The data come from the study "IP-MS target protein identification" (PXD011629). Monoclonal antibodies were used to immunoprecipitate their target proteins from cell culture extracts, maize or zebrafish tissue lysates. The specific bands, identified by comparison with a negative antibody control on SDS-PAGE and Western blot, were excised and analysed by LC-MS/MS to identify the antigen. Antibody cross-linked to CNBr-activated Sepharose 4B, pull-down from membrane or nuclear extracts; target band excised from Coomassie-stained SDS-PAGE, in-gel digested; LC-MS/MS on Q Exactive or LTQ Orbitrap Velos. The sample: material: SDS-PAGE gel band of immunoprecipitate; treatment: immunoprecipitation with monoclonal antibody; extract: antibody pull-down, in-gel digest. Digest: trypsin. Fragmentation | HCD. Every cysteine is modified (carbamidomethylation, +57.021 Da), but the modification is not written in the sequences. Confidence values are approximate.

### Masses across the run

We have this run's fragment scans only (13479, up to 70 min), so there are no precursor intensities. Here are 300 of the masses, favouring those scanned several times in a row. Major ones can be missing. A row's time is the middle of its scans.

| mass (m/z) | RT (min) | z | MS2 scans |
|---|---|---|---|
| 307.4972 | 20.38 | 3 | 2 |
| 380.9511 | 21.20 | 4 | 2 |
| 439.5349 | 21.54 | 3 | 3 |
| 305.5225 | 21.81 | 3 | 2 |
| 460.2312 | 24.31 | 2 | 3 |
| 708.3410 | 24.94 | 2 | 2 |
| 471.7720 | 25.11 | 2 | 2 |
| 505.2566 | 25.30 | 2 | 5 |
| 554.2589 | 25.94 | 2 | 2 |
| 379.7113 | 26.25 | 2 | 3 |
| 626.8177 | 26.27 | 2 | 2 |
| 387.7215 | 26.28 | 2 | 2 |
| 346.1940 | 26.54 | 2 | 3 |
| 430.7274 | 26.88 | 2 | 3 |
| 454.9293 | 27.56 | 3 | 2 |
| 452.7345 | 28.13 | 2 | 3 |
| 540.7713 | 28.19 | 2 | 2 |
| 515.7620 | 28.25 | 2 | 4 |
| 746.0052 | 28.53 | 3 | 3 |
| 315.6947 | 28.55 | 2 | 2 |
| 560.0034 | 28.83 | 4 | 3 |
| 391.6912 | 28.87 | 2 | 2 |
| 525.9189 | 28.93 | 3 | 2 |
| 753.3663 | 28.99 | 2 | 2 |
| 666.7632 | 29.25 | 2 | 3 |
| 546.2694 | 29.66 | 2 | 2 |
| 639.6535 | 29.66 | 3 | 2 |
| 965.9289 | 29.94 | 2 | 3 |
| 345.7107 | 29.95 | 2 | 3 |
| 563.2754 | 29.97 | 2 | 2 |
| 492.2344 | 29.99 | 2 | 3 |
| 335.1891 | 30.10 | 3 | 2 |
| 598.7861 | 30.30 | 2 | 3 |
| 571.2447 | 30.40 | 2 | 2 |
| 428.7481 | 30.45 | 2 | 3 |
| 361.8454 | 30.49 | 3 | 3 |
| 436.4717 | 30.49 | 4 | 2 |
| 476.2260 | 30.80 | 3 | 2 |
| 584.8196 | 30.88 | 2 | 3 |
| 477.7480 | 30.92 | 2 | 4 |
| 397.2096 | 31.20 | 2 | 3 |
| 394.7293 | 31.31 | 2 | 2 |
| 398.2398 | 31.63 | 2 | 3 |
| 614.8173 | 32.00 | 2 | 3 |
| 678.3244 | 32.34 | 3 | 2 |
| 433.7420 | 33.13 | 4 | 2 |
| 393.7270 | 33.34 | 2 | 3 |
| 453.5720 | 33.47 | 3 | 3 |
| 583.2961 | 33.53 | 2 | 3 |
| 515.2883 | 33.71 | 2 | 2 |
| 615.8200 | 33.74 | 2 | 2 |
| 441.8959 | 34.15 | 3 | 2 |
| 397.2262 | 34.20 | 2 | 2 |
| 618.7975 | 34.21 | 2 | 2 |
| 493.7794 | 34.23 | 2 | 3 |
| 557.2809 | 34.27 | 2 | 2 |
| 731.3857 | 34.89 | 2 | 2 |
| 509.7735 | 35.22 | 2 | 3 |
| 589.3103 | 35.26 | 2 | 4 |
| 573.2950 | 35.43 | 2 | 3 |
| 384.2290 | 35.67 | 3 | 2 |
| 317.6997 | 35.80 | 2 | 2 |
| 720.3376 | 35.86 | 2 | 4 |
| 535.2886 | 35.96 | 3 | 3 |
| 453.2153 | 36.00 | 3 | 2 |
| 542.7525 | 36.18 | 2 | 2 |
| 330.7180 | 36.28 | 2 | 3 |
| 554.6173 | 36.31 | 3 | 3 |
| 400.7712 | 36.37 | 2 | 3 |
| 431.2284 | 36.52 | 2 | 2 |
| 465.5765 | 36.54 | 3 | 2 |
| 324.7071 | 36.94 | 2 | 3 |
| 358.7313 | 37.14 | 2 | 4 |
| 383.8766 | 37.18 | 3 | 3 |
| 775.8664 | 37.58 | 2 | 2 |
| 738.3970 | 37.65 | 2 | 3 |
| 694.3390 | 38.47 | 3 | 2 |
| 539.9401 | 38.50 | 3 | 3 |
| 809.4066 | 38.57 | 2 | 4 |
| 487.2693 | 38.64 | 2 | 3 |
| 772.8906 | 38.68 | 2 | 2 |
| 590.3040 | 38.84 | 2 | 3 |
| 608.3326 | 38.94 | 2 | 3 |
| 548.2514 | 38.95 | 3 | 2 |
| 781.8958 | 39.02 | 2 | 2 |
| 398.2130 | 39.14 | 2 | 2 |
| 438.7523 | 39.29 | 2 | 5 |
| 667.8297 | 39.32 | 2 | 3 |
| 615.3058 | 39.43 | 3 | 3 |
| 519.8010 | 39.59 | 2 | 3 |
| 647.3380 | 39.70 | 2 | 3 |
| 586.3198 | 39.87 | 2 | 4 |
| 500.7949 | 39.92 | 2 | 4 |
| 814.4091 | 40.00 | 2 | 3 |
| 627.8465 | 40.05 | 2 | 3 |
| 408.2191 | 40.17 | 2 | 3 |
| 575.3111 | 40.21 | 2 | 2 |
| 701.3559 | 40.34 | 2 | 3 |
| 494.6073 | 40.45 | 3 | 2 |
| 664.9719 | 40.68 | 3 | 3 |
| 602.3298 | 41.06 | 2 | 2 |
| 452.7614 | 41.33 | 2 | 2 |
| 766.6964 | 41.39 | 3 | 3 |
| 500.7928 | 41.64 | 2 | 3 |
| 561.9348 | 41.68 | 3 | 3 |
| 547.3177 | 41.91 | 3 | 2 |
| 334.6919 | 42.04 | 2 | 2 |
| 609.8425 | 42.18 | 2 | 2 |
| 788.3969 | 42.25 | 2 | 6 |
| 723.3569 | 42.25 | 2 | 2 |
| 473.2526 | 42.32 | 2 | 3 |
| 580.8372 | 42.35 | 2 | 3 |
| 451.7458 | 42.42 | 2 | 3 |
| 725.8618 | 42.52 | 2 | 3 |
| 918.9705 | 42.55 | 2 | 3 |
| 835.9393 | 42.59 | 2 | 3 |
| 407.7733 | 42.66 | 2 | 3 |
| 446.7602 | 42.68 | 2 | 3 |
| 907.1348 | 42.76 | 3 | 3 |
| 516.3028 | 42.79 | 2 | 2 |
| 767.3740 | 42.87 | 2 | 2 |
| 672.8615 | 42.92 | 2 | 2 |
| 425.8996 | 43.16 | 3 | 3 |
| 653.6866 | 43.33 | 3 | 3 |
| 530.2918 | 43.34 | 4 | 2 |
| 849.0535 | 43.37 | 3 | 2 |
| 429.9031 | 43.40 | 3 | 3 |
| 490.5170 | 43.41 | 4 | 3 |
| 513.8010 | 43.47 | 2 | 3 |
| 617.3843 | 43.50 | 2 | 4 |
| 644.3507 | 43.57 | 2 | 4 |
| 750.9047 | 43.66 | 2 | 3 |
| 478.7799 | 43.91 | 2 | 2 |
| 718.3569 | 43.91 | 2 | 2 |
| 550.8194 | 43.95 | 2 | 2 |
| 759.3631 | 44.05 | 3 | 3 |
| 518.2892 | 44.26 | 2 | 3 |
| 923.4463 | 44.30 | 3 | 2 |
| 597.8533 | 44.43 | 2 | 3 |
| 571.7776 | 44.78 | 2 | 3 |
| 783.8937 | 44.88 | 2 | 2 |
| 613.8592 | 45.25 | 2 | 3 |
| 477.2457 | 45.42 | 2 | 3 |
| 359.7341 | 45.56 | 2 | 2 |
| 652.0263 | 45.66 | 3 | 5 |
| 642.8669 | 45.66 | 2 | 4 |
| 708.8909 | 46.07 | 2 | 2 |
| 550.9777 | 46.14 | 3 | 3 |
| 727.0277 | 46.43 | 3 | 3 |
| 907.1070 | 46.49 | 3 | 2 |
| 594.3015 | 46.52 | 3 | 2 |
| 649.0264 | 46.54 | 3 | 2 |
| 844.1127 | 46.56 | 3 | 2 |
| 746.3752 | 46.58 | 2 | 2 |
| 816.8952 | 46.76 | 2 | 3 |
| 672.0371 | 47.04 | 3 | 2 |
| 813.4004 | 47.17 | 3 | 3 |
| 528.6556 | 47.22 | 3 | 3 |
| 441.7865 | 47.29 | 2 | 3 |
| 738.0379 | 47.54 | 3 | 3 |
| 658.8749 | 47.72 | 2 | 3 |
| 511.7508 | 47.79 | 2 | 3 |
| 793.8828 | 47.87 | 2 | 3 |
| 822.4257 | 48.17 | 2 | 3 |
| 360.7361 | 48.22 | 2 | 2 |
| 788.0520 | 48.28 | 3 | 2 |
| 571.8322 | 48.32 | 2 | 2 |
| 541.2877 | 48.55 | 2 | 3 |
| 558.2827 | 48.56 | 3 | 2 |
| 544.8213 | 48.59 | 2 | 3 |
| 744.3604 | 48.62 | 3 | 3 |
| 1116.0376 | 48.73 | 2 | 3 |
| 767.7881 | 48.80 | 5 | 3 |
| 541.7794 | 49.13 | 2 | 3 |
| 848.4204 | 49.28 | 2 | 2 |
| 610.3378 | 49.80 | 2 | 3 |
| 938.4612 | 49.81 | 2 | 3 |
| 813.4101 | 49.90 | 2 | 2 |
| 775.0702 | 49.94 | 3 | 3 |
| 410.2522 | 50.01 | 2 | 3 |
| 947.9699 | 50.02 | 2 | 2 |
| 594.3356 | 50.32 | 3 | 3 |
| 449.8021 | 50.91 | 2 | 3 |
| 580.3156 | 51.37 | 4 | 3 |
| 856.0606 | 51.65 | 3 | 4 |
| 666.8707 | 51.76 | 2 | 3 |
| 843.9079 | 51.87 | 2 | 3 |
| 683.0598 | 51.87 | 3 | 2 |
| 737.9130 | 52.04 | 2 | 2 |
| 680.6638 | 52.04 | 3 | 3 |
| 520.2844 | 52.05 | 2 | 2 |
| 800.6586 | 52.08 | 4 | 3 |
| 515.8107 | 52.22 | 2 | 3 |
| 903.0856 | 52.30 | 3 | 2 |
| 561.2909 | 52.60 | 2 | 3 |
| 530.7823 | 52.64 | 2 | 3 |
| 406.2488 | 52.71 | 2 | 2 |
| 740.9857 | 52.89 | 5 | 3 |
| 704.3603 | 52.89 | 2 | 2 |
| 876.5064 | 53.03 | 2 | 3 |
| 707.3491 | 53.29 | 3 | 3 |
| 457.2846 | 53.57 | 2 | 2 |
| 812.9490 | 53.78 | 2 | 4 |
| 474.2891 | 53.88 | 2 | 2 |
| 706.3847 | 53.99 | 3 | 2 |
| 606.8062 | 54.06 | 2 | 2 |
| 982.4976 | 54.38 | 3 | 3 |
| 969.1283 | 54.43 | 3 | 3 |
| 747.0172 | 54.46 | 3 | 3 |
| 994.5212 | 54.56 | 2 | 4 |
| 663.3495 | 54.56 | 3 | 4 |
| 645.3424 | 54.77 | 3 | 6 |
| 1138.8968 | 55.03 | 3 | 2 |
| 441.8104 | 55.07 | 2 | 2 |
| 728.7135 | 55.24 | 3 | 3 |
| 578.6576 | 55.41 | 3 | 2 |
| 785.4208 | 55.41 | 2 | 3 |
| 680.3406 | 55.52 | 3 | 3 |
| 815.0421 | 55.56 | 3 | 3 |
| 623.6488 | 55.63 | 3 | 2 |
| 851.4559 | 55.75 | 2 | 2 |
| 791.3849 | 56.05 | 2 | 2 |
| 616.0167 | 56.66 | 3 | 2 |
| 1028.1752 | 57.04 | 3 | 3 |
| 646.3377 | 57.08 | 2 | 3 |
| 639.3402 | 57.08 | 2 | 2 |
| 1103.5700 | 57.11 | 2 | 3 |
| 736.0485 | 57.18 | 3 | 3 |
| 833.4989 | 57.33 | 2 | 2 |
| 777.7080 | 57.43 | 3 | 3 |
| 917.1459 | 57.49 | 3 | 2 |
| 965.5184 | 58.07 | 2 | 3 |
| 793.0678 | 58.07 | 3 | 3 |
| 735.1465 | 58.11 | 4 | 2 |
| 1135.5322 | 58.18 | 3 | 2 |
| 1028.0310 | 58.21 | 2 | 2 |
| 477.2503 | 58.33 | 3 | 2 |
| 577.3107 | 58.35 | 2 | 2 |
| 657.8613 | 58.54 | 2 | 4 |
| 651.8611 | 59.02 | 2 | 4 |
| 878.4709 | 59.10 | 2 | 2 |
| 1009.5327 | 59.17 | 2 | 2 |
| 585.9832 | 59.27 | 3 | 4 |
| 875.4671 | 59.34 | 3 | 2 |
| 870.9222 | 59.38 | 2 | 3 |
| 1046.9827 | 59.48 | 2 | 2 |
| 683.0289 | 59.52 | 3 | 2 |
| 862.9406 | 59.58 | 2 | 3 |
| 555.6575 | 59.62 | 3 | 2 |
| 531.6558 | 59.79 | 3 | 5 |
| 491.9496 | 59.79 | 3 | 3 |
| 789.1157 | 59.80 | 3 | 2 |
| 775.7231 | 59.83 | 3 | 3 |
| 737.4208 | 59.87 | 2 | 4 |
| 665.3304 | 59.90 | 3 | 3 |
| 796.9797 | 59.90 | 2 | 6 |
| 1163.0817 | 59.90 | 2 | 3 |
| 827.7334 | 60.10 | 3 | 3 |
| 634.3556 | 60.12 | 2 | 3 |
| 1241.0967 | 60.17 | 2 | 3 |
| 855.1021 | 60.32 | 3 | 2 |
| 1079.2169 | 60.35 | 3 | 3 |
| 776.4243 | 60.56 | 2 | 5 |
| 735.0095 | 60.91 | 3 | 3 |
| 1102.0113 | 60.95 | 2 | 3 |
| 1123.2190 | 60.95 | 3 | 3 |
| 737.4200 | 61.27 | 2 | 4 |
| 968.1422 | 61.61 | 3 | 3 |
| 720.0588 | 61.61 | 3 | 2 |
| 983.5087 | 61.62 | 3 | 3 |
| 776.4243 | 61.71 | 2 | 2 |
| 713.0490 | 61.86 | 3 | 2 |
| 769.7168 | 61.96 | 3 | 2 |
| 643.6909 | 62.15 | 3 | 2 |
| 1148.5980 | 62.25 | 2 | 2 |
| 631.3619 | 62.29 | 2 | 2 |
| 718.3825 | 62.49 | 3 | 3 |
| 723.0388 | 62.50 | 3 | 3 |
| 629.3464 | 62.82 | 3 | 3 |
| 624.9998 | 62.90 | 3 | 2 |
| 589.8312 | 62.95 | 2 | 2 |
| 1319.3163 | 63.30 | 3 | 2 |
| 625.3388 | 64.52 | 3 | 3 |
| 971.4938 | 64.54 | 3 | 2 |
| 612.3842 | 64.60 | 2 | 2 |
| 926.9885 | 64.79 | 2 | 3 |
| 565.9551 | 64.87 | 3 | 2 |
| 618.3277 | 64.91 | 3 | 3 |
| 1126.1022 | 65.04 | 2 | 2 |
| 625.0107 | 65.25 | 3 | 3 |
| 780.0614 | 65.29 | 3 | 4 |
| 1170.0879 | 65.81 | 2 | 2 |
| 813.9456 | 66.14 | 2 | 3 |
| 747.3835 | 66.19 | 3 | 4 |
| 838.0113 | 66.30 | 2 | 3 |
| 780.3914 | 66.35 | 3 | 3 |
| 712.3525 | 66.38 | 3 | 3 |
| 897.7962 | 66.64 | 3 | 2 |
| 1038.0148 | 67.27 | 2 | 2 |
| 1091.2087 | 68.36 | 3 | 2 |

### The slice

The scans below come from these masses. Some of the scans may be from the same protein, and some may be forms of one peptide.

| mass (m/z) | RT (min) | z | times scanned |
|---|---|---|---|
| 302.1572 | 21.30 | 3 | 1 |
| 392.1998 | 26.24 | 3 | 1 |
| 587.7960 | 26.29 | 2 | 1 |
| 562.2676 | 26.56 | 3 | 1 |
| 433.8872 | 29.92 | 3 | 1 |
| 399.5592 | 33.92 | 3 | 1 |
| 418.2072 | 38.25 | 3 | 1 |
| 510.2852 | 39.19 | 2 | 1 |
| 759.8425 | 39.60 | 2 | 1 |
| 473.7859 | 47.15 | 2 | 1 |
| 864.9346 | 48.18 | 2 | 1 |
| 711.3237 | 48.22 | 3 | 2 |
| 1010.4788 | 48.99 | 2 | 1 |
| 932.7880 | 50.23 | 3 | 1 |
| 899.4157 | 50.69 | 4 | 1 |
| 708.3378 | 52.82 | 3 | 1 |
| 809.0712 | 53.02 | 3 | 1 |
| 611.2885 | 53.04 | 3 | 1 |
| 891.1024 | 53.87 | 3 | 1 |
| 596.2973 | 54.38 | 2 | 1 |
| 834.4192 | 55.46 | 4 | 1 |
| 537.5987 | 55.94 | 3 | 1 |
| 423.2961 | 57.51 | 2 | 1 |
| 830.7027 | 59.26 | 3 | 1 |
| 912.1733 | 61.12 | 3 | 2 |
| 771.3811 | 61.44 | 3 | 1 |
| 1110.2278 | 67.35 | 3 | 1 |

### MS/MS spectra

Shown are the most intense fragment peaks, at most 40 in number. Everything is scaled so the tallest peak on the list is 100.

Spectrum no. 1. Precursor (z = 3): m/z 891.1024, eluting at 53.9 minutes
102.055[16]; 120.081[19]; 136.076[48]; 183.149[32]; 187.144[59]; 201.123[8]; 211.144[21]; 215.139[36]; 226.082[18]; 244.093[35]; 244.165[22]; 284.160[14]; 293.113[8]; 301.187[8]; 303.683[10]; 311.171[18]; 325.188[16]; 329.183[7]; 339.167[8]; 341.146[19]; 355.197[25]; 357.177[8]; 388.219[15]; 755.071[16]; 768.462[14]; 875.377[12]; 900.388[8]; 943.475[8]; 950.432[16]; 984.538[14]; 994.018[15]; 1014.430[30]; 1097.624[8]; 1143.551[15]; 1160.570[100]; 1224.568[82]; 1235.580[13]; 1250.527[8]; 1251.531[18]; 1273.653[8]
What each peak is:
- 900.388: y7
- 1014.430: y8 +N
- 1224.568: y10 +PI
- 215.139: b2 +TI
- 943.475: b9
- 1235.580: b11 +YE
- 950.432: y8-CH4SO
- 1160.570: y10-CH4SO
- 1273.653: y11-CH4SO
- 187.144: a2
- 311.171: int(INT-H2O)
- 325.188: int(PIN)
- 329.183: int(INT)
- 102.055: imm(E)
- 136.076: imm(Y)
Best match: TIIDNTDLGYEVLPINTQYEGM(+15.99)R
Confidence in the match: 0.90
Competing matches: none in contention

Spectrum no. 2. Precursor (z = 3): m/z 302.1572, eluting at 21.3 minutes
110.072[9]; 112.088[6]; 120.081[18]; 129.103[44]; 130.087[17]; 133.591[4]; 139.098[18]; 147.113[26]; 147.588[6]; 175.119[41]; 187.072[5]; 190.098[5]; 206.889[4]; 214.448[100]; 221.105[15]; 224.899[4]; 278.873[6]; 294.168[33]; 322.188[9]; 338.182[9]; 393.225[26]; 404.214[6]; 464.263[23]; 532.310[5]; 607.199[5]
What each peak is:
- 175.119: y1 +R
- 322.188: y2 +F
- 393.225: y3 +A
- 464.263: y4 +A
- 294.168: b2 +RH
- 147.588: b2++
- 221.105: b3++ +M(+15.99)
- 110.072: imm(H)
- 112.088: imm(R-NH3)
- 120.081: imm(F)
Best match: RHM(+15.99)AAFR
Confidence in the match: 0.99
Competing matches: none in contention

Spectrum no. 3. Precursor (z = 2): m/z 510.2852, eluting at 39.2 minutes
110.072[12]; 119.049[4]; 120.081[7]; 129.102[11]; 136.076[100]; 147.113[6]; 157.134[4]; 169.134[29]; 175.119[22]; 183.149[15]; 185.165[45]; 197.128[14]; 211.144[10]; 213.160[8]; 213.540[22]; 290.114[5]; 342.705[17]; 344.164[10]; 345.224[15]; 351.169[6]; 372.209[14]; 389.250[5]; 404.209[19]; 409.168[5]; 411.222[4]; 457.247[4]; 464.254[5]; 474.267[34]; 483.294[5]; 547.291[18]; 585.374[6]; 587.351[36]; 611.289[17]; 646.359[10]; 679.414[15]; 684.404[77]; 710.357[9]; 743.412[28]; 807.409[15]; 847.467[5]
What each peak is:
- 147.113: y1 +K
- 351.169: y3 +M(+15.99)G
- 464.254: y4 +L
- 611.289: y5 +M(+15.99)
- 710.357: y6 +V
- 807.409: y7 +P
- 404.209: y7++
- 213.160: b2 +VI
- 129.102: y1-H2O
- 547.291: y5-CH4SO
- 646.359: y6-CH4SO
- 743.412: y7-CH4SO
- 372.209: y7-CH4SO++
- 185.165: a2
Best match: VIPVM(+15.99)LM(+15.99)GK
Confidence in the match: 0.99
Competing matches: none in contention
Probably co-isolated: GDYPLEAVR, charge 2, m/z 510.26; its peaks: y1 175.119, y3 345.224, y4 474.267, y5 587.351, y6 684.404, y7 847.467

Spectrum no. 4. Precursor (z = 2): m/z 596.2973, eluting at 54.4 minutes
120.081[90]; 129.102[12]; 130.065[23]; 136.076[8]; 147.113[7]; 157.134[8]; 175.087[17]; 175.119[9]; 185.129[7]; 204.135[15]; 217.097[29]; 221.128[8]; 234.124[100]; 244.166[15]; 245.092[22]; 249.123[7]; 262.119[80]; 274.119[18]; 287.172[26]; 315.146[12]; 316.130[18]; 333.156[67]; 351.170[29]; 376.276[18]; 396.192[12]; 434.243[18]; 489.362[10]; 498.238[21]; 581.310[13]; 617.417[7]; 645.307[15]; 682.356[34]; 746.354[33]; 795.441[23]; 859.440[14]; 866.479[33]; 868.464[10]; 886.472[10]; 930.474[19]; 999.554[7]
What each peak is:
- 147.113: y1 +K
- 204.135: y2 +G
- 351.170: y3 +M(+15.99)
- 498.238: y4 +F
- 645.307: y5 +F
- 746.354: y6 +T
- 859.440: y7 +I
- 930.474: y8 +A
- 262.119: b2 +NF
- 333.156: b3 +A
- 129.102: y1-H2O
- 287.172: y3-CH4SO
- 434.243: y4-CH4SO
- 581.310: y5-CH4SO
- 682.356: y6-CH4SO
- 795.441: y7-CH4SO
- 866.479: y8-CH4SO
- 245.092: b2-NH3
- 315.146: b3-H2O
- 316.130: b3-NH3
- 234.124: a2
- 157.134: int(AI-CO)
- 185.129: int(AI)
- 221.128: int(TF-CO)
- 249.123: int(TF)
- 396.192: int(TFF)
- 120.081: imm(F)
Best match: NFAITFFM(+15.99)GK
Confidence in the match: 0.99
Competing matches: none in contention

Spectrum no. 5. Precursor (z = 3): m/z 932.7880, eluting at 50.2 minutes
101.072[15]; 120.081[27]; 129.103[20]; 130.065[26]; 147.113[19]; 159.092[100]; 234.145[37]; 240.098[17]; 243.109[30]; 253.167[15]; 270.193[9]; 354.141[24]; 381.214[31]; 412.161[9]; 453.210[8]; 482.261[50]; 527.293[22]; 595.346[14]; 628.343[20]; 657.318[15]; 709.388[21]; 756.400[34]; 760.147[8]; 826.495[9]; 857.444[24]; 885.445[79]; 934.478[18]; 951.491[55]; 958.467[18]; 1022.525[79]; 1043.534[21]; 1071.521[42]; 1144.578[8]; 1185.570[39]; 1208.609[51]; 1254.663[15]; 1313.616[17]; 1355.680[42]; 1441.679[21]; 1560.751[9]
What each peak is:
- 147.113: y1 +K
- 234.145: y2 +S
- 381.214: y3 +F
- 482.261: y4 +T
- 595.346: y5 +L
- 709.388: y6 +N
- 951.491: y8 +NQ
- 1022.525: y9 +A
- 1208.609: y10 +W
- 1355.680: y11 +F
- 270.193: b2 +LR
- 527.293: b4 +QE
- 628.343: b5 +T
- 756.400: b6 +Q
- 885.445: b7 +E
- 1071.521: b8 +W
- 1185.570: b9 +N
- 1313.616: b10 +Q
- 657.318: b10++
- 1441.679: b11 +Q
- 129.103: y1-H2O
- 253.167: b2-NH3
- 857.444: a7
- 1043.534: a8
- 243.109: int(NQ)
- 101.072: imm(Q)
- 120.081: imm(F)
- 159.092: imm(W)
Best match: LRQETQEWNQQFWANQNLTFSK
Confidence in the match: 0.99
Competing matches: none in contention

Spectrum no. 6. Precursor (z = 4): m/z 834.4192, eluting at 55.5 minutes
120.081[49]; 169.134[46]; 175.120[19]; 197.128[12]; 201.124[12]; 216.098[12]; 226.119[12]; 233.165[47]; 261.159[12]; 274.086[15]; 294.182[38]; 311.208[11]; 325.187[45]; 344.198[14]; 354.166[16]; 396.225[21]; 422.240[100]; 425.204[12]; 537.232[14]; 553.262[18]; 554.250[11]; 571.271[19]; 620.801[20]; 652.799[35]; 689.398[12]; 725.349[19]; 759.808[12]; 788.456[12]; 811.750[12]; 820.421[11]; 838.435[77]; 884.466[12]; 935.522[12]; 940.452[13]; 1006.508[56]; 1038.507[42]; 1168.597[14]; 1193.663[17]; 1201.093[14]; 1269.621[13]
What each peak is:
- 175.120: y1 +R
- 652.799: y11++
- 940.452: y16++
- 1038.507: y18++ +PV
- 571.271: b5
- 725.349: b7 +PG
- 838.435: b8 +L
- 620.801: y11-CH4SO++
- 1006.508: y18-CH4SO++
- 354.166: b3-NH3
- 425.204: b4-NH3
- 553.262: b5-H2O
- 554.250: b5-NH3
- 820.421: b8-H2O
- 294.182: int(PPV)
- 325.187: int(PVQ)
- 344.198: int(PVF)
- 422.240: int(PPVQ)
- 120.081: imm(F)
Best match: QLEAEPGLPPVQPVFITVDPERDDVEAM(+15.99)AR
Confidence in the match: 0.60
Competing matches: anything else (confidence 0.40)

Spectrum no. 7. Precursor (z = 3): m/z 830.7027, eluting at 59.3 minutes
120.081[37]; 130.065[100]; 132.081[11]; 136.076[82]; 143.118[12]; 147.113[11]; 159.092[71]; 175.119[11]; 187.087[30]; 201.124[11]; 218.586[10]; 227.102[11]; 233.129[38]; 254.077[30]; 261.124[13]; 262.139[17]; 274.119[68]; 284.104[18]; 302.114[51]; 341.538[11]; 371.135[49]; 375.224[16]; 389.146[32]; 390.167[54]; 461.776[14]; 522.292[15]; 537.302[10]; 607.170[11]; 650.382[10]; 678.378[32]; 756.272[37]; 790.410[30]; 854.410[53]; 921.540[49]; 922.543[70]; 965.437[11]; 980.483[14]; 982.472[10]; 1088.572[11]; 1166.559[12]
What each peak is:
- 147.113: y1 +K
- 262.139: y2 +D
- 375.224: y3 +L
- 522.292: y4 +F
- 854.410: y8
- 982.472: y9 +Q
- 302.114: b2 +DW
- 389.146: b3 +S
- 790.410: y8-CH4SO
- 965.437: y9-NH3
- 1088.572: y11-CH4SO
- 284.104: b2-H2O
- 371.135: b3-H2O
- 274.119: a2
- 233.129: int(PY-CO)
- 261.124: int(PY)
- 390.167: int(PYE)
- 120.081: imm(F)
- 136.076: imm(Y)
- 159.092: imm(W)
Best match: DWSFPYEYSYGLQGGM(+15.99)AFLDK
Confidence in the match: 0.90
Competing matches: none in contention

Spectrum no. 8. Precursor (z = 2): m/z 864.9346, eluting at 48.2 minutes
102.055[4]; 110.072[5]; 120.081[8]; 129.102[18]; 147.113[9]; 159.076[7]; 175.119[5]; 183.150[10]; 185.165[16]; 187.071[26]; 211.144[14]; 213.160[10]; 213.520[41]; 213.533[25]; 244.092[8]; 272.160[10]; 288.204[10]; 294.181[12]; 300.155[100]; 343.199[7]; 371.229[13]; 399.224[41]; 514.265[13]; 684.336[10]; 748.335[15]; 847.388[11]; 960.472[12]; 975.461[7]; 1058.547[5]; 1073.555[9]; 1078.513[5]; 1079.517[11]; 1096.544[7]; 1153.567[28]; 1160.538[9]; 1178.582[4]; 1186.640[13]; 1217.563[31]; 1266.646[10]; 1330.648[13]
What each peak is:
- 147.113: y1 +K
- 294.181: y2 +F
- 514.265: y4 +GY
- 748.335: y6 +SM(+15.99)
- 975.461: y8 +NI
- 1160.538: y10 +GQ
- 1217.563: y11 +G
- 1330.648: y12 +I
- 187.071: b2 +GE
- 300.155: b3 +I
- 399.224: b4 +V
- 129.102: y1-H2O
- 684.336: y6-CH4SO
- 1096.544: y10-CH4SO
- 1153.567: y11-CH4SO
- 1266.646: y12-CH4SO
- 159.076: a2
- 272.160: a3
- 371.229: a4
- 185.165: int(IV-CO)
- 213.160: int(IV)
- 102.055: imm(E)
- 120.081: imm(F)
Best match: GEIVIGGQNISM(+15.99)GYFK
Confidence in the match: 0.99
Competing matches: none in contention

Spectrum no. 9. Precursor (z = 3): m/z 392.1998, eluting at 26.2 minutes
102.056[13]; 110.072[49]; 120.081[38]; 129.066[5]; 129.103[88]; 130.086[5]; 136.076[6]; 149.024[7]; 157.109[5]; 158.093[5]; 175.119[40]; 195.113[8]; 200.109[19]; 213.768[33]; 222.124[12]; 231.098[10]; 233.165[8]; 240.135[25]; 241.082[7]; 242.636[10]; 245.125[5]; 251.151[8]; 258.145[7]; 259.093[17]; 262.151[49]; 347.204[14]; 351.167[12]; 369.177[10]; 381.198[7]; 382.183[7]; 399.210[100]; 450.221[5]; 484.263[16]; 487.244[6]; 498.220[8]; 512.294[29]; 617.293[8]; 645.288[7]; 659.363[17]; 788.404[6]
What each peak is:
- 175.119: y1 +R
- 262.151: y2 +S
- 399.210: y3 +H
- 200.109: y3++
- 512.294: y4 +I
- 659.363: y5 +F
- 788.404: y6 +E
- 258.145: b2 +EK
- 157.109: y1-H2O
- 158.093: y1-NH3
- 245.125: y2-NH3
- 381.198: y3-H2O
- 382.183: y3-NH3
- 450.221: y7-H2O++
- 240.135: b2-H2O
- 369.177: b3-H2O
- 498.220: b4-H2O
- 645.288: b5-H2O
- 102.056: a1
- 231.098: int(EE-CO)
- 241.082: int(EE-H2O)
- 251.151: int(IH)
- 259.093: int(EE)
- 110.072: imm(H)
- 120.081: imm(F)
Best match: EKEEFIHSR
Confidence in the match: 0.99
Competing matches: none in contention

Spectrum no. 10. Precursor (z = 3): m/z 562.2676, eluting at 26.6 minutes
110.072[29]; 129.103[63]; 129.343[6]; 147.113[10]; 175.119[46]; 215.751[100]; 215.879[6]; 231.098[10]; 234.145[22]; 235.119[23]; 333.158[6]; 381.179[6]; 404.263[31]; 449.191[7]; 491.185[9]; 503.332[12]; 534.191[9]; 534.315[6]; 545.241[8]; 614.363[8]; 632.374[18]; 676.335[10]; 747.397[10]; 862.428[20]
What each peak is:
- 175.119: y1 +R
- 404.263: y3 +TK
- 503.332: y4 +V
- 632.374: y5 +E
- 747.397: y6 +D
- 862.428: y7 +D
- 333.158: b3 +KGM(+15.99)
- 676.335: b6 +ETI
- 614.363: y5-H2O
- 545.241: b5-H2O
- 491.185: int(IM(+15.99)DD)
Best match: KGM(+15.99)ETIM(+15.99)DDEVTKR
Confidence in the match: 0.99
Competing matches: none in contention

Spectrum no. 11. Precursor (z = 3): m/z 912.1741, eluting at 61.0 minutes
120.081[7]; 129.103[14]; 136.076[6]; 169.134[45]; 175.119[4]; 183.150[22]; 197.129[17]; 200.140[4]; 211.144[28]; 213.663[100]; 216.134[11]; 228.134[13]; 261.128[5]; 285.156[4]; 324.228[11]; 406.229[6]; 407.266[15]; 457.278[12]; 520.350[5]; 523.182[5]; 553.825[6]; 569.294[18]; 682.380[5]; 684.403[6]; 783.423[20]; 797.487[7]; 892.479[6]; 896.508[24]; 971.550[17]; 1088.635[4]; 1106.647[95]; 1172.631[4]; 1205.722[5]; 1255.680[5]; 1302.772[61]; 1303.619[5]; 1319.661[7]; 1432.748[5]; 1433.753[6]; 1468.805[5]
What each peak is:
- 406.229: y4
- 569.294: y5 +Y
- 682.380: y6 +I
- 783.423: y7 +T
- 896.508: y8 +L
- 1106.647: y10 +PL
- 553.825: y10++
- 1205.722: y11 +V
- 1302.772: y12 +P
- 216.134: b2 +SK
- 457.278: b5 +GAI
- 684.403: b7 +LN
- 797.487: b8 +I
- 971.550: b10 +SS
- 1172.631: b13 +GSG
- 1319.661: b14 +M(+15.99)
- 1432.748: b15 +L
- 129.103: y1-H2O
- 1088.635: y10-H2O
- 169.134: int(PV-CO)
- 183.150: int(LP-CO)
- 197.129: int(PV)
- 200.140: int(LN-CO)
- 211.144: int(LP)
- 228.134: int(LN)
- 261.128: int(M(+15.99)L)
- 324.228: int(PLL)
- 407.266: int(LPVP)
- 520.350: int(PVPLL)
- 136.076: imm(Y)
- 1433.753: b15 13C
Best match: SKGAILNISSGSGM(+15.99)LPVPLLTIYSATK
Confidence in the match: 0.99
Competing matches: none in contention

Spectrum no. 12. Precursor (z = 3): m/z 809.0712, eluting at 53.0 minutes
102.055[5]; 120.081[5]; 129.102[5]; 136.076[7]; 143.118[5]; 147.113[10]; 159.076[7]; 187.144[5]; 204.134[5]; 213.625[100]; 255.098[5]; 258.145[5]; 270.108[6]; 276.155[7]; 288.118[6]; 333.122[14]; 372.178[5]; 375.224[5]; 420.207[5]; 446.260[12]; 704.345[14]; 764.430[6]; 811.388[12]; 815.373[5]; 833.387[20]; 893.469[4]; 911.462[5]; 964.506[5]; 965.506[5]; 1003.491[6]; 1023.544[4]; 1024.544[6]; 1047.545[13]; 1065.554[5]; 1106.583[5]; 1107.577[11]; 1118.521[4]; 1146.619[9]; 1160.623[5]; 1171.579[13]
What each peak is:
- 147.113: y1 +K
- 276.155: y2 +E
- 375.224: y3 +V
- 446.260: y4 +A
- 704.345: y6 +EE
- 833.387: y7 +E
- 1003.491: y9 +GL
- 1118.521: y10 +D
- 288.118: b3 +DAT
- 764.430: b7
- 893.469: b8 +E
- 964.506: b9 +A
- 1065.554: b10 +T
- 129.102: y1-H2O
- 258.145: y2-H2O
- 815.373: y7-H2O
- 270.108: b3-H2O
- 1047.545: b10-H2O
- 1160.623: b11-H2O
- 159.076: a2
- 372.178: int(LEE)
- 102.055: imm(E)
- 965.506: b9 13C
Best match: DATLLIHEATLEDGLEEEAVEK
Confidence in the match: 0.99
Competing matches: none in contention

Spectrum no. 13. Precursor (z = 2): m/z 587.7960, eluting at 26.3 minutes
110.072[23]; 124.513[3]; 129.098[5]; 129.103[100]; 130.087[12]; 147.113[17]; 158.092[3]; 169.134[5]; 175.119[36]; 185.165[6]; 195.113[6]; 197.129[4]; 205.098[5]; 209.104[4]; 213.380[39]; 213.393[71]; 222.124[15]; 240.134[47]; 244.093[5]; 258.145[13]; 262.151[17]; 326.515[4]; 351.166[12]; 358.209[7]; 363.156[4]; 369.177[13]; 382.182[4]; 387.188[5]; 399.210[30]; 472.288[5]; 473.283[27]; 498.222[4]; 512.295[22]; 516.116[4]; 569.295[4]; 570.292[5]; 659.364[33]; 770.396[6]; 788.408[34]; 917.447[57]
Same neutral mass as scan 9, in a different charge state and at about the same time. The peaks in common include scan 9's b2, y1, y2, y3, y4, y5 and y6.
What each peak is:
- 175.119: y1 +R
- 262.151: y2 +S
- 399.210: y3 +H
- 512.295: y4 +I
- 659.364: y5 +F
- 788.408: y6 +E
- 917.447: y7 +E
- 258.145: b2 +EK
- 387.188: b3 +E
- 158.092: y1-NH3
- 382.182: y3-NH3
- 770.396: y6-H2O
- 240.134: b2-H2O
- 369.177: b3-H2O
- 498.222: b4-H2O
- 110.072: imm(H)
Best match: EKEEFIHSR
Confidence in the match: 0.99
Competing matches: none in contention

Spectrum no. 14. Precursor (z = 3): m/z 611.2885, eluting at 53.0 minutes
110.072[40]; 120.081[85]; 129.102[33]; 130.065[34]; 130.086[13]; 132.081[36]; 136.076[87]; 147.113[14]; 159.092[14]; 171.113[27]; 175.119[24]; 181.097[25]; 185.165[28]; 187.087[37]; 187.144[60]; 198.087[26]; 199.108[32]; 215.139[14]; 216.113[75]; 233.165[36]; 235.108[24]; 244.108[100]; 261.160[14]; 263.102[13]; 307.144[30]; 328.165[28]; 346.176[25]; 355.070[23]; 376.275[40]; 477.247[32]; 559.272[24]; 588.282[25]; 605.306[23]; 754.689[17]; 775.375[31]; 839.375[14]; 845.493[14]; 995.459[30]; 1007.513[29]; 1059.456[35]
What each peak is:
- 147.113: y1 +K
- 307.144: y2 +C
- 477.247: y4 +GL
- 605.306: y5 +Q
- 839.375: y7 +SM(+15.99)
- 1059.456: y9 +GY
- 244.108: b2 +GW
- 129.102: y1-H2O
- 130.086: y1-NH3
- 588.282: y5-NH3
- 775.375: y7-CH4SO
- 995.459: y9-CH4SO
- 216.113: a2
- 171.113: int(LG)
- 181.097: int(PT-H2O)
- 199.108: int(PT)
- 233.165: int(FL-CO)
- 261.160: int(FL)
- 328.165: int(PTF-H2O)
- 346.176: int(PTF)
- 120.081: imm(F)
- 136.076: imm(Y)
- 159.092: imm(W)
Best match: GWAPTFLGYSM(+15.99)QGLCK
Confidence in the match: 0.70
Competing matches: GWAPTFIGYSM(+15.99)QGLCK (confidence 0.20)
Mass alone cannot separate the I and L versions.

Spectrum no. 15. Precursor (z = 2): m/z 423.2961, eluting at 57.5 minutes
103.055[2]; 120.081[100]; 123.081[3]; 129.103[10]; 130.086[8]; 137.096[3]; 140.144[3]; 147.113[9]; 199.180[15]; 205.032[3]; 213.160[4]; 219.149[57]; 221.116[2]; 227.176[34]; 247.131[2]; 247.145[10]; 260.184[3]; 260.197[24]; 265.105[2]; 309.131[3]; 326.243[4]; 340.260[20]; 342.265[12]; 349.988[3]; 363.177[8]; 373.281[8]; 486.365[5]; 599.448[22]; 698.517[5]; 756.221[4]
What each peak is:
- 147.113: y1 +K
- 260.197: y2 +L
- 373.281: y3 +I
- 486.365: y4 +L
- 599.448: y5 +L
- 698.517: y6 +V
- 247.145: b2 +FV
- 129.103: y1-H2O
- 130.086: y1-NH3
- 219.149: a2
- 199.180: int(LL-CO)
- 213.160: int(VL)
- 227.176: int(LL)
- 326.243: int(VLL)
- 340.260: int(LLI)
- 120.081: imm(F)
Best match: FVLLILK
Confidence in the match: 0.99
Competing matches: none in contention

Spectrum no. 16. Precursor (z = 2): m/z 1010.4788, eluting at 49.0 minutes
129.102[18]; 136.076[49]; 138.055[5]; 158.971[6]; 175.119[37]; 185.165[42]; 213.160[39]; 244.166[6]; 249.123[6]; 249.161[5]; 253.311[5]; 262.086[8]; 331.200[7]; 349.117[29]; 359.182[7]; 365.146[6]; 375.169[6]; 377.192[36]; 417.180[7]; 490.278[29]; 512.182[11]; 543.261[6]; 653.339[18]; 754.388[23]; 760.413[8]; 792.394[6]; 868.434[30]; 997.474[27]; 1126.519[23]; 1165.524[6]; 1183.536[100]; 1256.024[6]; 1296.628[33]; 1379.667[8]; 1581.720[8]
What each peak is:
- 175.119: y1 +R
- 377.192: y2 +W(+15.99)
- 490.278: y3 +L
- 653.339: y4 +Y
- 754.388: y5 +T
- 868.434: y6 +N
- 997.474: y7 +E
- 1126.519: y8 +E
- 1183.536: y9 +G
- 1296.628: y10 +L
- 213.160: b2 +VL
- 359.182: y2-H2O
- 1165.524: y9-H2O
- 1379.667: y11-CH4SO
- 185.165: a2
- 262.086: int(NM(+15.99))
- 349.117: int(SNM(+15.99))
- 365.146: int(YSN)
- 375.169: int(NM(+15.99)L)
- 512.182: int(YSNM(+15.99))
- 136.076: imm(Y)
Best match: VLYSNM(+15.99)LGEENTYLW(+15.99)R
Confidence in the match: 0.90
Competing matches: none in contention

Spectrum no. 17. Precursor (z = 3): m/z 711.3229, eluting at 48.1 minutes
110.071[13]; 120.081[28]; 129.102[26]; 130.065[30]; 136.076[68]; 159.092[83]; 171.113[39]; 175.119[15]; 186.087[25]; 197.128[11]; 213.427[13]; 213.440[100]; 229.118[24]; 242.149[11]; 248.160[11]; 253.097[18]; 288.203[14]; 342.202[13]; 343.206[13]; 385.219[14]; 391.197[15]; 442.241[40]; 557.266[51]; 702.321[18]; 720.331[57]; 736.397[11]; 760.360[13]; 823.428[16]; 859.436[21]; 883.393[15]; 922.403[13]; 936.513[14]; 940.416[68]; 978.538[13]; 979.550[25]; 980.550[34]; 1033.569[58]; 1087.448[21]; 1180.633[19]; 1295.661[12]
What each peak is: -
Best match: unidentified

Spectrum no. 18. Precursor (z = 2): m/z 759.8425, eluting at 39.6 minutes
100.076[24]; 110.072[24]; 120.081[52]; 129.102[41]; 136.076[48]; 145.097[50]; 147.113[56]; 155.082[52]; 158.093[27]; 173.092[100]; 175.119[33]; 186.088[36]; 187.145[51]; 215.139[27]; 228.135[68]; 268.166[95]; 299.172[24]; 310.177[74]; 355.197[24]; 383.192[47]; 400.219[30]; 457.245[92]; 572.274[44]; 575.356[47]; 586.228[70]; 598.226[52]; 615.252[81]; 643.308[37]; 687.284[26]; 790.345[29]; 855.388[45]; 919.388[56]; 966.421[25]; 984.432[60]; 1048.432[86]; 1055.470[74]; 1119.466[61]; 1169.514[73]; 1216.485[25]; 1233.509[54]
What each peak is:
- 147.113: y1 +K
- 310.177: y2 +Y
- 457.245: y3 +F
- 572.274: y4 +D
- 643.308: y5 +A
- 790.345: y6 +M(+15.99)
- 919.388: y7 +E
- 1048.432: y8 +E
- 1119.466: y9 +A
- 1233.509: y10 +N
- 173.092: b2 +AT
- 400.219: b4 +LN
- 129.102: y1-H2O
- 855.388: y7-CH4SO
- 984.432: y8-CH4SO
- 1055.470: y9-CH4SO
- 1169.514: y10-CH4SO
- 1216.485: y10-NH3
- 155.082: b2-H2O
- 268.166: b3-H2O
- 383.192: b4-NH3
- 145.097: a2
- 158.093: int(NA-CO)
- 186.088: int(NA)
- 187.145: int(TL-CO)
- 215.139: int(TL)
- 228.135: int(LN)
- 299.172: int(LNA)
- 120.081: imm(F)
- 136.076: imm(Y)
Best match: ATLNAEEM(+15.99)ADFYK
Confidence in the match: 0.99
Competing matches: none in contention

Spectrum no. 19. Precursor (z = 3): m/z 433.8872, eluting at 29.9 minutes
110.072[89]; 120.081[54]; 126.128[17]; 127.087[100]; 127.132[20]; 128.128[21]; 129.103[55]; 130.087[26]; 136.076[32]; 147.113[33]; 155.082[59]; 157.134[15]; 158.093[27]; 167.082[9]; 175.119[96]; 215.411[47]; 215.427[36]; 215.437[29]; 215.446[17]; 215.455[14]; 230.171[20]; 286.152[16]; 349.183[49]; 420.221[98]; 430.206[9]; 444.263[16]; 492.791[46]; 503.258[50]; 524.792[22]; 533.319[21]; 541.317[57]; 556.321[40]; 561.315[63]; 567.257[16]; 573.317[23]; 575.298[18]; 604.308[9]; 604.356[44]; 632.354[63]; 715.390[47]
What each peak is:
- 175.119: y1 +R
- 349.183: y3 +SS
- 420.221: y4 +A
- 567.257: y5 +M(+15.99)
- 561.315: b5
- 632.354: b6 +A
- 158.093: y1-NH3
- 503.258: y5-CH4SO
- 604.308: y6-CH4SO
- 127.087: b2-NH3++
- 715.390: b7-H2O
- 533.319: a5
- 604.356: a6
- 120.081: imm(F)
Best match: RLFSGATM(+15.99)ASSR
Confidence in the match: 0.99
Competing matches: none in contention

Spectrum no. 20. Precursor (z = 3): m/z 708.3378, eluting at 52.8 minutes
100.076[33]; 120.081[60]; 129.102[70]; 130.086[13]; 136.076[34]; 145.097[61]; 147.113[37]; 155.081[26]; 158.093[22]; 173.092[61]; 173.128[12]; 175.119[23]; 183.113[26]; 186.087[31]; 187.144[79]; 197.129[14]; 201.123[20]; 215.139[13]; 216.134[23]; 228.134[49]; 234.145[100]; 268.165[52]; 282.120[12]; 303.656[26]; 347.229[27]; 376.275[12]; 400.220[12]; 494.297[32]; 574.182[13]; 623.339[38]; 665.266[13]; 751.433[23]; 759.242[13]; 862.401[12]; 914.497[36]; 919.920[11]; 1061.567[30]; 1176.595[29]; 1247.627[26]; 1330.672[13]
Compared with scan 18, the neutral mass is about 604.32 Da heavier. Recurring here: scan 18's b2, b4 and y1. Moved by the same mass: that scan's y2 to 914.497 (y7 here), y3 to 1061.567 (y8 here), y4 to 1176.595 (y9 here), y5 to 1247.627 (y10 here).
What each peak is:
- 147.113: y1 +K
- 234.145: y2 +S
- 347.229: y3 +L
- 494.297: y4 +F
- 623.339: y5 +E
- 751.433: y6 +K
- 914.497: y7 +Y
- 1061.567: y8 +F
- 1176.595: y9 +D
- 1247.627: y10 +A
- 862.401: y14++
- 173.092: b2 +AT
- 400.220: b4 +LN
- 129.102: y1-H2O
- 130.086: y1-NH3
- 216.134: y2-H2O
- 303.656: y5-NH3++
- 1330.672: y11-CH4SO
- 155.081: b2-H2O
- 268.165: b3-H2O
- 145.097: a2
- 158.093: int(NA-CO)
- 173.128: int(LS-CO)
- 183.113: int(LS-H2O)
- 186.087: int(NA)
- 187.144: int(TL-CO)
- 197.129: int(TL-H2O)
- 201.123: int(LS)
- 215.139: int(TL)
- 228.134: int(LN)
- 120.081: imm(F)
- 136.076: imm(Y)
Best match: ATLNAEEM(+15.99)ADFYKEFLSK
Confidence in the match: 0.99
Competing matches: none in contention

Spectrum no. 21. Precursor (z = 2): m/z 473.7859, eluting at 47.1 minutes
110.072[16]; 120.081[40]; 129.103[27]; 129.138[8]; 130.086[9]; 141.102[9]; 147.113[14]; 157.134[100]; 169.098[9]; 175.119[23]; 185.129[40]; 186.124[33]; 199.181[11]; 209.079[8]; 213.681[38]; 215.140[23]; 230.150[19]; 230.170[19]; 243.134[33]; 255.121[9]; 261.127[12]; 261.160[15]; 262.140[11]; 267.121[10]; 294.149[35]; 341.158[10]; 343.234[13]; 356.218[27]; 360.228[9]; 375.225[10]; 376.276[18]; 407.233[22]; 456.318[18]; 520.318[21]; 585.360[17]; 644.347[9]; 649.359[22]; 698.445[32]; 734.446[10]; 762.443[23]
What each peak is:
- 147.113: y1 +K
- 294.149: y2 +M(+15.99)
- 407.233: y3 +I
- 520.318: y4 +I
- 649.359: y5 +E
- 762.443: y6 +L
- 185.129: b2 +AL
- 129.103: y1-H2O
- 130.086: y1-NH3
- 230.150: y2-CH4SO
- 343.234: y3-CH4SO
- 456.318: y4-CH4SO
- 585.360: y5-CH4SO
- 698.445: y6-CH4SO
- 157.134: a2
- 356.218: int(LLE)
Best match: ALLEIIM(+15.99)K
Confidence in the match: 0.99
Competing matches: none in contention

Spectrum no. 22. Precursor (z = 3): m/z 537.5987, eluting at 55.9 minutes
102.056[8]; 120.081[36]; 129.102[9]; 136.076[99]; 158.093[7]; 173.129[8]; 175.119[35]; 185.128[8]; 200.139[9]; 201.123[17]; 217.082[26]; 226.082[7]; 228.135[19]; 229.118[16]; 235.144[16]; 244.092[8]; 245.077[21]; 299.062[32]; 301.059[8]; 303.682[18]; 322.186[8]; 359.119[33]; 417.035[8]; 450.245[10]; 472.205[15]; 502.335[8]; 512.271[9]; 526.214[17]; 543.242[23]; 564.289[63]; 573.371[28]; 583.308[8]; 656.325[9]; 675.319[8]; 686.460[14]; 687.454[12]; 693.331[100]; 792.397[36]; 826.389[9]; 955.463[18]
What each peak is:
- 175.119: y1 +R
- 322.186: y2 +F
- 450.245: y3 +Q
- 564.289: y4 +N
- 693.331: y5 +E
- 792.397: y6 +V
- 955.463: y7 +Y
- 245.077: b2 +DE
- 359.119: b3 +N
- 472.205: b4 +L
- 543.242: b5 +A
- 656.325: b6 +L
- 158.093: y1-NH3
- 675.319: y5-H2O
- 526.214: b5-NH3
- 217.082: a2
- 185.128: int(LA)
- 200.139: int(NL-CO)
- 201.123: int(VE-CO)
- 226.082: int(EN-H2O)
- 228.135: int(NL)
- 229.118: int(VE)
- 244.092: int(EN)
- 102.056: imm(E)
- 120.081: imm(F)
- 136.076: imm(Y)
Best match: DENLALYVENQFR
Confidence in the match: 0.99
Competing matches: none in contention

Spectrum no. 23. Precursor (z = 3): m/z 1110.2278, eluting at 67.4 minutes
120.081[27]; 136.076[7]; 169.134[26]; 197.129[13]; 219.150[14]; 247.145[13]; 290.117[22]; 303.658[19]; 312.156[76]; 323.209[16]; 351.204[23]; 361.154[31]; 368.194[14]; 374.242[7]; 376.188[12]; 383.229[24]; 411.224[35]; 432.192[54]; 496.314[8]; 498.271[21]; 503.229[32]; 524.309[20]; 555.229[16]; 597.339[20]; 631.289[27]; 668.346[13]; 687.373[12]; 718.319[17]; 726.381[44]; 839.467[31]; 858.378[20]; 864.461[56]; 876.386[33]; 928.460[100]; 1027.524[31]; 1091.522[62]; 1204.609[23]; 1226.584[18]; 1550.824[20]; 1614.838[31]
What each peak is:
- 374.242: y3 +VQK
- 668.346: y5 +FM(+15.99)
- 928.460: y7 +PY
- 1091.522: y8 +Y
- 1204.609: y9 +L
- 1614.838: y13
- 864.461: y14++ +L
- 290.117: b3 +AAM(+15.99)
- 361.154: b4 +A
- 432.192: b5 +A
- 503.229: b6 +A
- 631.289: b7 +Q
- 718.319: b8 +S
- 876.386: b10 +GT
- 1226.584: b14
- 1027.524: y8-CH4SO
- 1550.824: y13-CH4SO
- 368.194: b5-CH4SO
- 858.378: b10-H2O
- 169.134: int(PV-CO)
- 197.129: int(PV)
- 219.150: int(VF-CO)
- 247.145: int(VF)
- 312.156: int(PVD)
- 351.204: int(PGPV)
- 376.188: int(FVE)
- 411.224: int(PVDV)
- 498.271: int(PGPVF)
- 524.309: int(PVDVL)
- 555.229: int(PYFM(+15.99))
- 597.339: int(PGPVFV)
- 687.373: int(PVDVLY)
- 120.081: imm(F)
- 136.076: imm(Y)
Best match: AAM(+15.99)AAAQSGTPGPVFVELPVDVLYPYFM(+15.99)VQK
Confidence in the match: 0.99
Competing matches: none in contention

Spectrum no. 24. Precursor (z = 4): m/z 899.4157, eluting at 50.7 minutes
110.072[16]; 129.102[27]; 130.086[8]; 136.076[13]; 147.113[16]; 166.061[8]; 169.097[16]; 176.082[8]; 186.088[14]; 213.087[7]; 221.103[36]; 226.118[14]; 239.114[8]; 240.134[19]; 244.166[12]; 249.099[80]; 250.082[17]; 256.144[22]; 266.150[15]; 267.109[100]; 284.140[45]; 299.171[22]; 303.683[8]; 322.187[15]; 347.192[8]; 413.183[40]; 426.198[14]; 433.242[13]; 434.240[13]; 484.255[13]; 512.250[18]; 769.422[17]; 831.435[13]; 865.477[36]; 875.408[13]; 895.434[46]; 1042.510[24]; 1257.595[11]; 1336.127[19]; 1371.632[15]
What each peak is:
- 147.113: y1 +K
- 347.192: y3 +AE
- 875.408: y8
- 267.109: b2 +EH
- 129.102: y1-H2O
- 130.086: y1-NH3
- 249.099: b2-H2O
- 239.114: a2
- 413.183: int(PWE)
- 512.250: int(PWEV)
- 110.072: imm(H)
- 136.076: imm(Y)
Best match: EHPWEVM(+15.99)PDLYFYRDPEEIEKEEQAAAEK
Confidence in the match: 0.60
Competing matches: anything else (confidence 0.40)

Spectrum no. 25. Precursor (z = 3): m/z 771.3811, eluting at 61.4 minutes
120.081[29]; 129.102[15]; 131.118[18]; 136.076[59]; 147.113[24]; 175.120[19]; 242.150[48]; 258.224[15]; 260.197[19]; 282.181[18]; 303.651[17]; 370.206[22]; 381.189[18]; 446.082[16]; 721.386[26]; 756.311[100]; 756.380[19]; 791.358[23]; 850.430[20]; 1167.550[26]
What each peak is:
- 147.113: y1 +K
- 260.197: y2 +L
- 721.386: y6
- 850.430: y7 +E
- 1167.550: y10 +STE
- 242.150: b2 +LQ
- 370.206: b3 +Q
- 791.358: b6 +YEE
- 129.102: y1-H2O
- 120.081: imm(F)
- 136.076: imm(Y)
Best match: LQQYEEIIQSTEEFENALK
Confidence in the match: 0.90
Competing matches: none in contention

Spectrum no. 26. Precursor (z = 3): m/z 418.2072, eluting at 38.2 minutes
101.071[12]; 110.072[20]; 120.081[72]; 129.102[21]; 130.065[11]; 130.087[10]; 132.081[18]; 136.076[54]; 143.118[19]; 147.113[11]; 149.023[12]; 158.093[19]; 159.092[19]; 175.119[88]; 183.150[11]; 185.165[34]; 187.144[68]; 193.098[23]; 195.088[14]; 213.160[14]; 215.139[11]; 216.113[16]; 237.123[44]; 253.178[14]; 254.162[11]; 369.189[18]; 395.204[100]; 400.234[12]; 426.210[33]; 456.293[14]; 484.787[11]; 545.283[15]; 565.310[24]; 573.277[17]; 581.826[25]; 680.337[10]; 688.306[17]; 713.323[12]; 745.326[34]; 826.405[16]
What each peak is:
- 175.119: y1 +R
- 395.204: y3 +GY
- 565.310: y5 +GL
- 680.337: y6 +D
- 254.162: b2 +RP
- 369.189: b3 +D
- 426.210: b4 +G
- 573.277: b5 +F
- 688.306: b6 +D
- 745.326: b7 +G
- 158.093: y1-NH3
- 545.283: a5
- 120.081: imm(F)
- 136.076: imm(Y)
Best match: RPDGFDGLGYR
Confidence in the match: 0.99
Competing matches: none in contention

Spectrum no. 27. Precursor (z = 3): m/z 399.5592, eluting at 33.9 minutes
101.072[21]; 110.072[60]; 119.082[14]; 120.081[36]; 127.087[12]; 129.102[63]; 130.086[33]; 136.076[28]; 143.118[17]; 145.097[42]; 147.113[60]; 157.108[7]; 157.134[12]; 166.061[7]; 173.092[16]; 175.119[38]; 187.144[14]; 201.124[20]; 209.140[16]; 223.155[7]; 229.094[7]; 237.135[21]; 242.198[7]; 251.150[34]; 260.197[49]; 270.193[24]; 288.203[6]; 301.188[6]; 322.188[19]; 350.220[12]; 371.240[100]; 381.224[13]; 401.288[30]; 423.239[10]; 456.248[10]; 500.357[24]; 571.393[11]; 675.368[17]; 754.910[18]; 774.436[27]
What each peak is:
- 147.113: y1 +K
- 260.197: y2 +L
- 675.368: y6
- 774.436: y7 +V
- 456.248: y8++ +H
- 173.092: b2 +TA
- 423.239: b4 +LH
- 129.102: y1-H2O
- 130.086: y1-NH3
- 145.097: a2
- 322.188: int(ALH)
- 350.220: int(LHV)
- 101.072: imm(Q)
- 110.072: imm(H)
Best match: TALHVTQADLK
Confidence in the match: 0.99
Competing matches: none in contention

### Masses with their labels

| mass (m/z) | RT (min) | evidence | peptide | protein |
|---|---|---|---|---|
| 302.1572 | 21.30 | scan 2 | RHM(+15.99)AAFR | SCO2 |
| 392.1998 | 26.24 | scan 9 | EKEEFIHSR | COA8 |
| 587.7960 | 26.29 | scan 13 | EKEEFIHSR | COA8 |
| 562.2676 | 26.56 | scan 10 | KGM(+15.99)ETIM(+15.99)DDEVTKR | GPAT4 |
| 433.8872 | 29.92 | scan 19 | RLFSGATM(+15.99)ASSR | SLC25A10 |
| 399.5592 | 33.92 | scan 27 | TALHVTQADLK | a variant or close relative of RHOT1 |
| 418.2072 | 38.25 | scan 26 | RPDGFDGLGYR | SLC25A46 |
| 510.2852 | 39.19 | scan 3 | VIPVM(+15.99)LM(+15.99)GK | SLC35B2 |
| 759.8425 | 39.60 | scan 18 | ATLNAEEM(+15.99)ADFYK | COA8 |
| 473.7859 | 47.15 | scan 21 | ALLEIIM(+15.99)K | DNAJB14 |
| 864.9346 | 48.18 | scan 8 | GEIVIGGQNISM(+15.99)GYFK | ACSL4 |
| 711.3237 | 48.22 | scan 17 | not assigned | - |
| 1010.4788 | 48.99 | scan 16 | VLYSNM(+15.99)LGEENTYLW(+15.99)R | SLC25A3 |
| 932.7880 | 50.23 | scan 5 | LRQETQEWNQQFWANQNLTFSK | COA8 |
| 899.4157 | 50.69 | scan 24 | EHPWEVM(+15.99)PDLYFYRDPEEIEKEEQAAAEK (uncertain) | RPSA (or a close relative), if the peptide is right |
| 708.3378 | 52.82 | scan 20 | ATLNAEEM(+15.99)ADFYKEFLSK | COA8 |
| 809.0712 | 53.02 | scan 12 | DATLLIHEATLEDGLEEEAVEK | ELAC2 |
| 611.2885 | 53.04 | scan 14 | GWAPTFLGYSM(+15.99)QGLCK (I or L uncertain) | SLC25A3 |
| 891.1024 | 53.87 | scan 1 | TIIDNTDLGYEVLPINTQYEGM(+15.99)R | SLC25A46 |
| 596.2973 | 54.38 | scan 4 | NFAITFFM(+15.99)GK | COA8 |
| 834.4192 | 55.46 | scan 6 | QLEAEPGLPPVQPVFITVDPERDDVEAM(+15.99)AR (uncertain) | SCO2, if the peptide is right |
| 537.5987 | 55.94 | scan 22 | DENLALYVENQFR | TFRC |
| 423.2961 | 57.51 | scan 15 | FVLLILK | SLC25A46 |
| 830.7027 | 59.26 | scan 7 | DWSFPYEYSYGLQGGM(+15.99)AFLDK | ATL3 |
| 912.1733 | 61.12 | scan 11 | SKGAILNISSGSGM(+15.99)LPVPLLTIYSATK | HSD17B12 |
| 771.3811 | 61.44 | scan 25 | LQQYEEIIQSTEEFENALK | ZW10 |
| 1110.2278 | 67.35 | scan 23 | AAM(+15.99)AAAQSGTPGPVFVELPVDVLYPYFM(+15.99)VQK | ILVBL |

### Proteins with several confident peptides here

- Scans 1, 15 and 26: 3 peptides of Mitochondrial outer membrane protein SLC25A46 (SLC25A46, Q96AG3, Homo sapiens). These scans cover residues 5-15, 285-291 and 348-370 of its 418 residues.
- Scans 4, 5, 9, 13, 18 and 20: 5 peptides of Cytochrome c oxidase assembly factor 8 (COA8, Q96IL0, Homo sapiens). These scans cover residues 99-129, 145-162 and 178-187 of its 206 residues.
- Scans 14 and 16: 2 peptides of Solute carrier family 25 member 3 (SLC25A3, Q00325, Homo sapiens). These scans cover residues 122-137 and 146-161 of its 362 residues.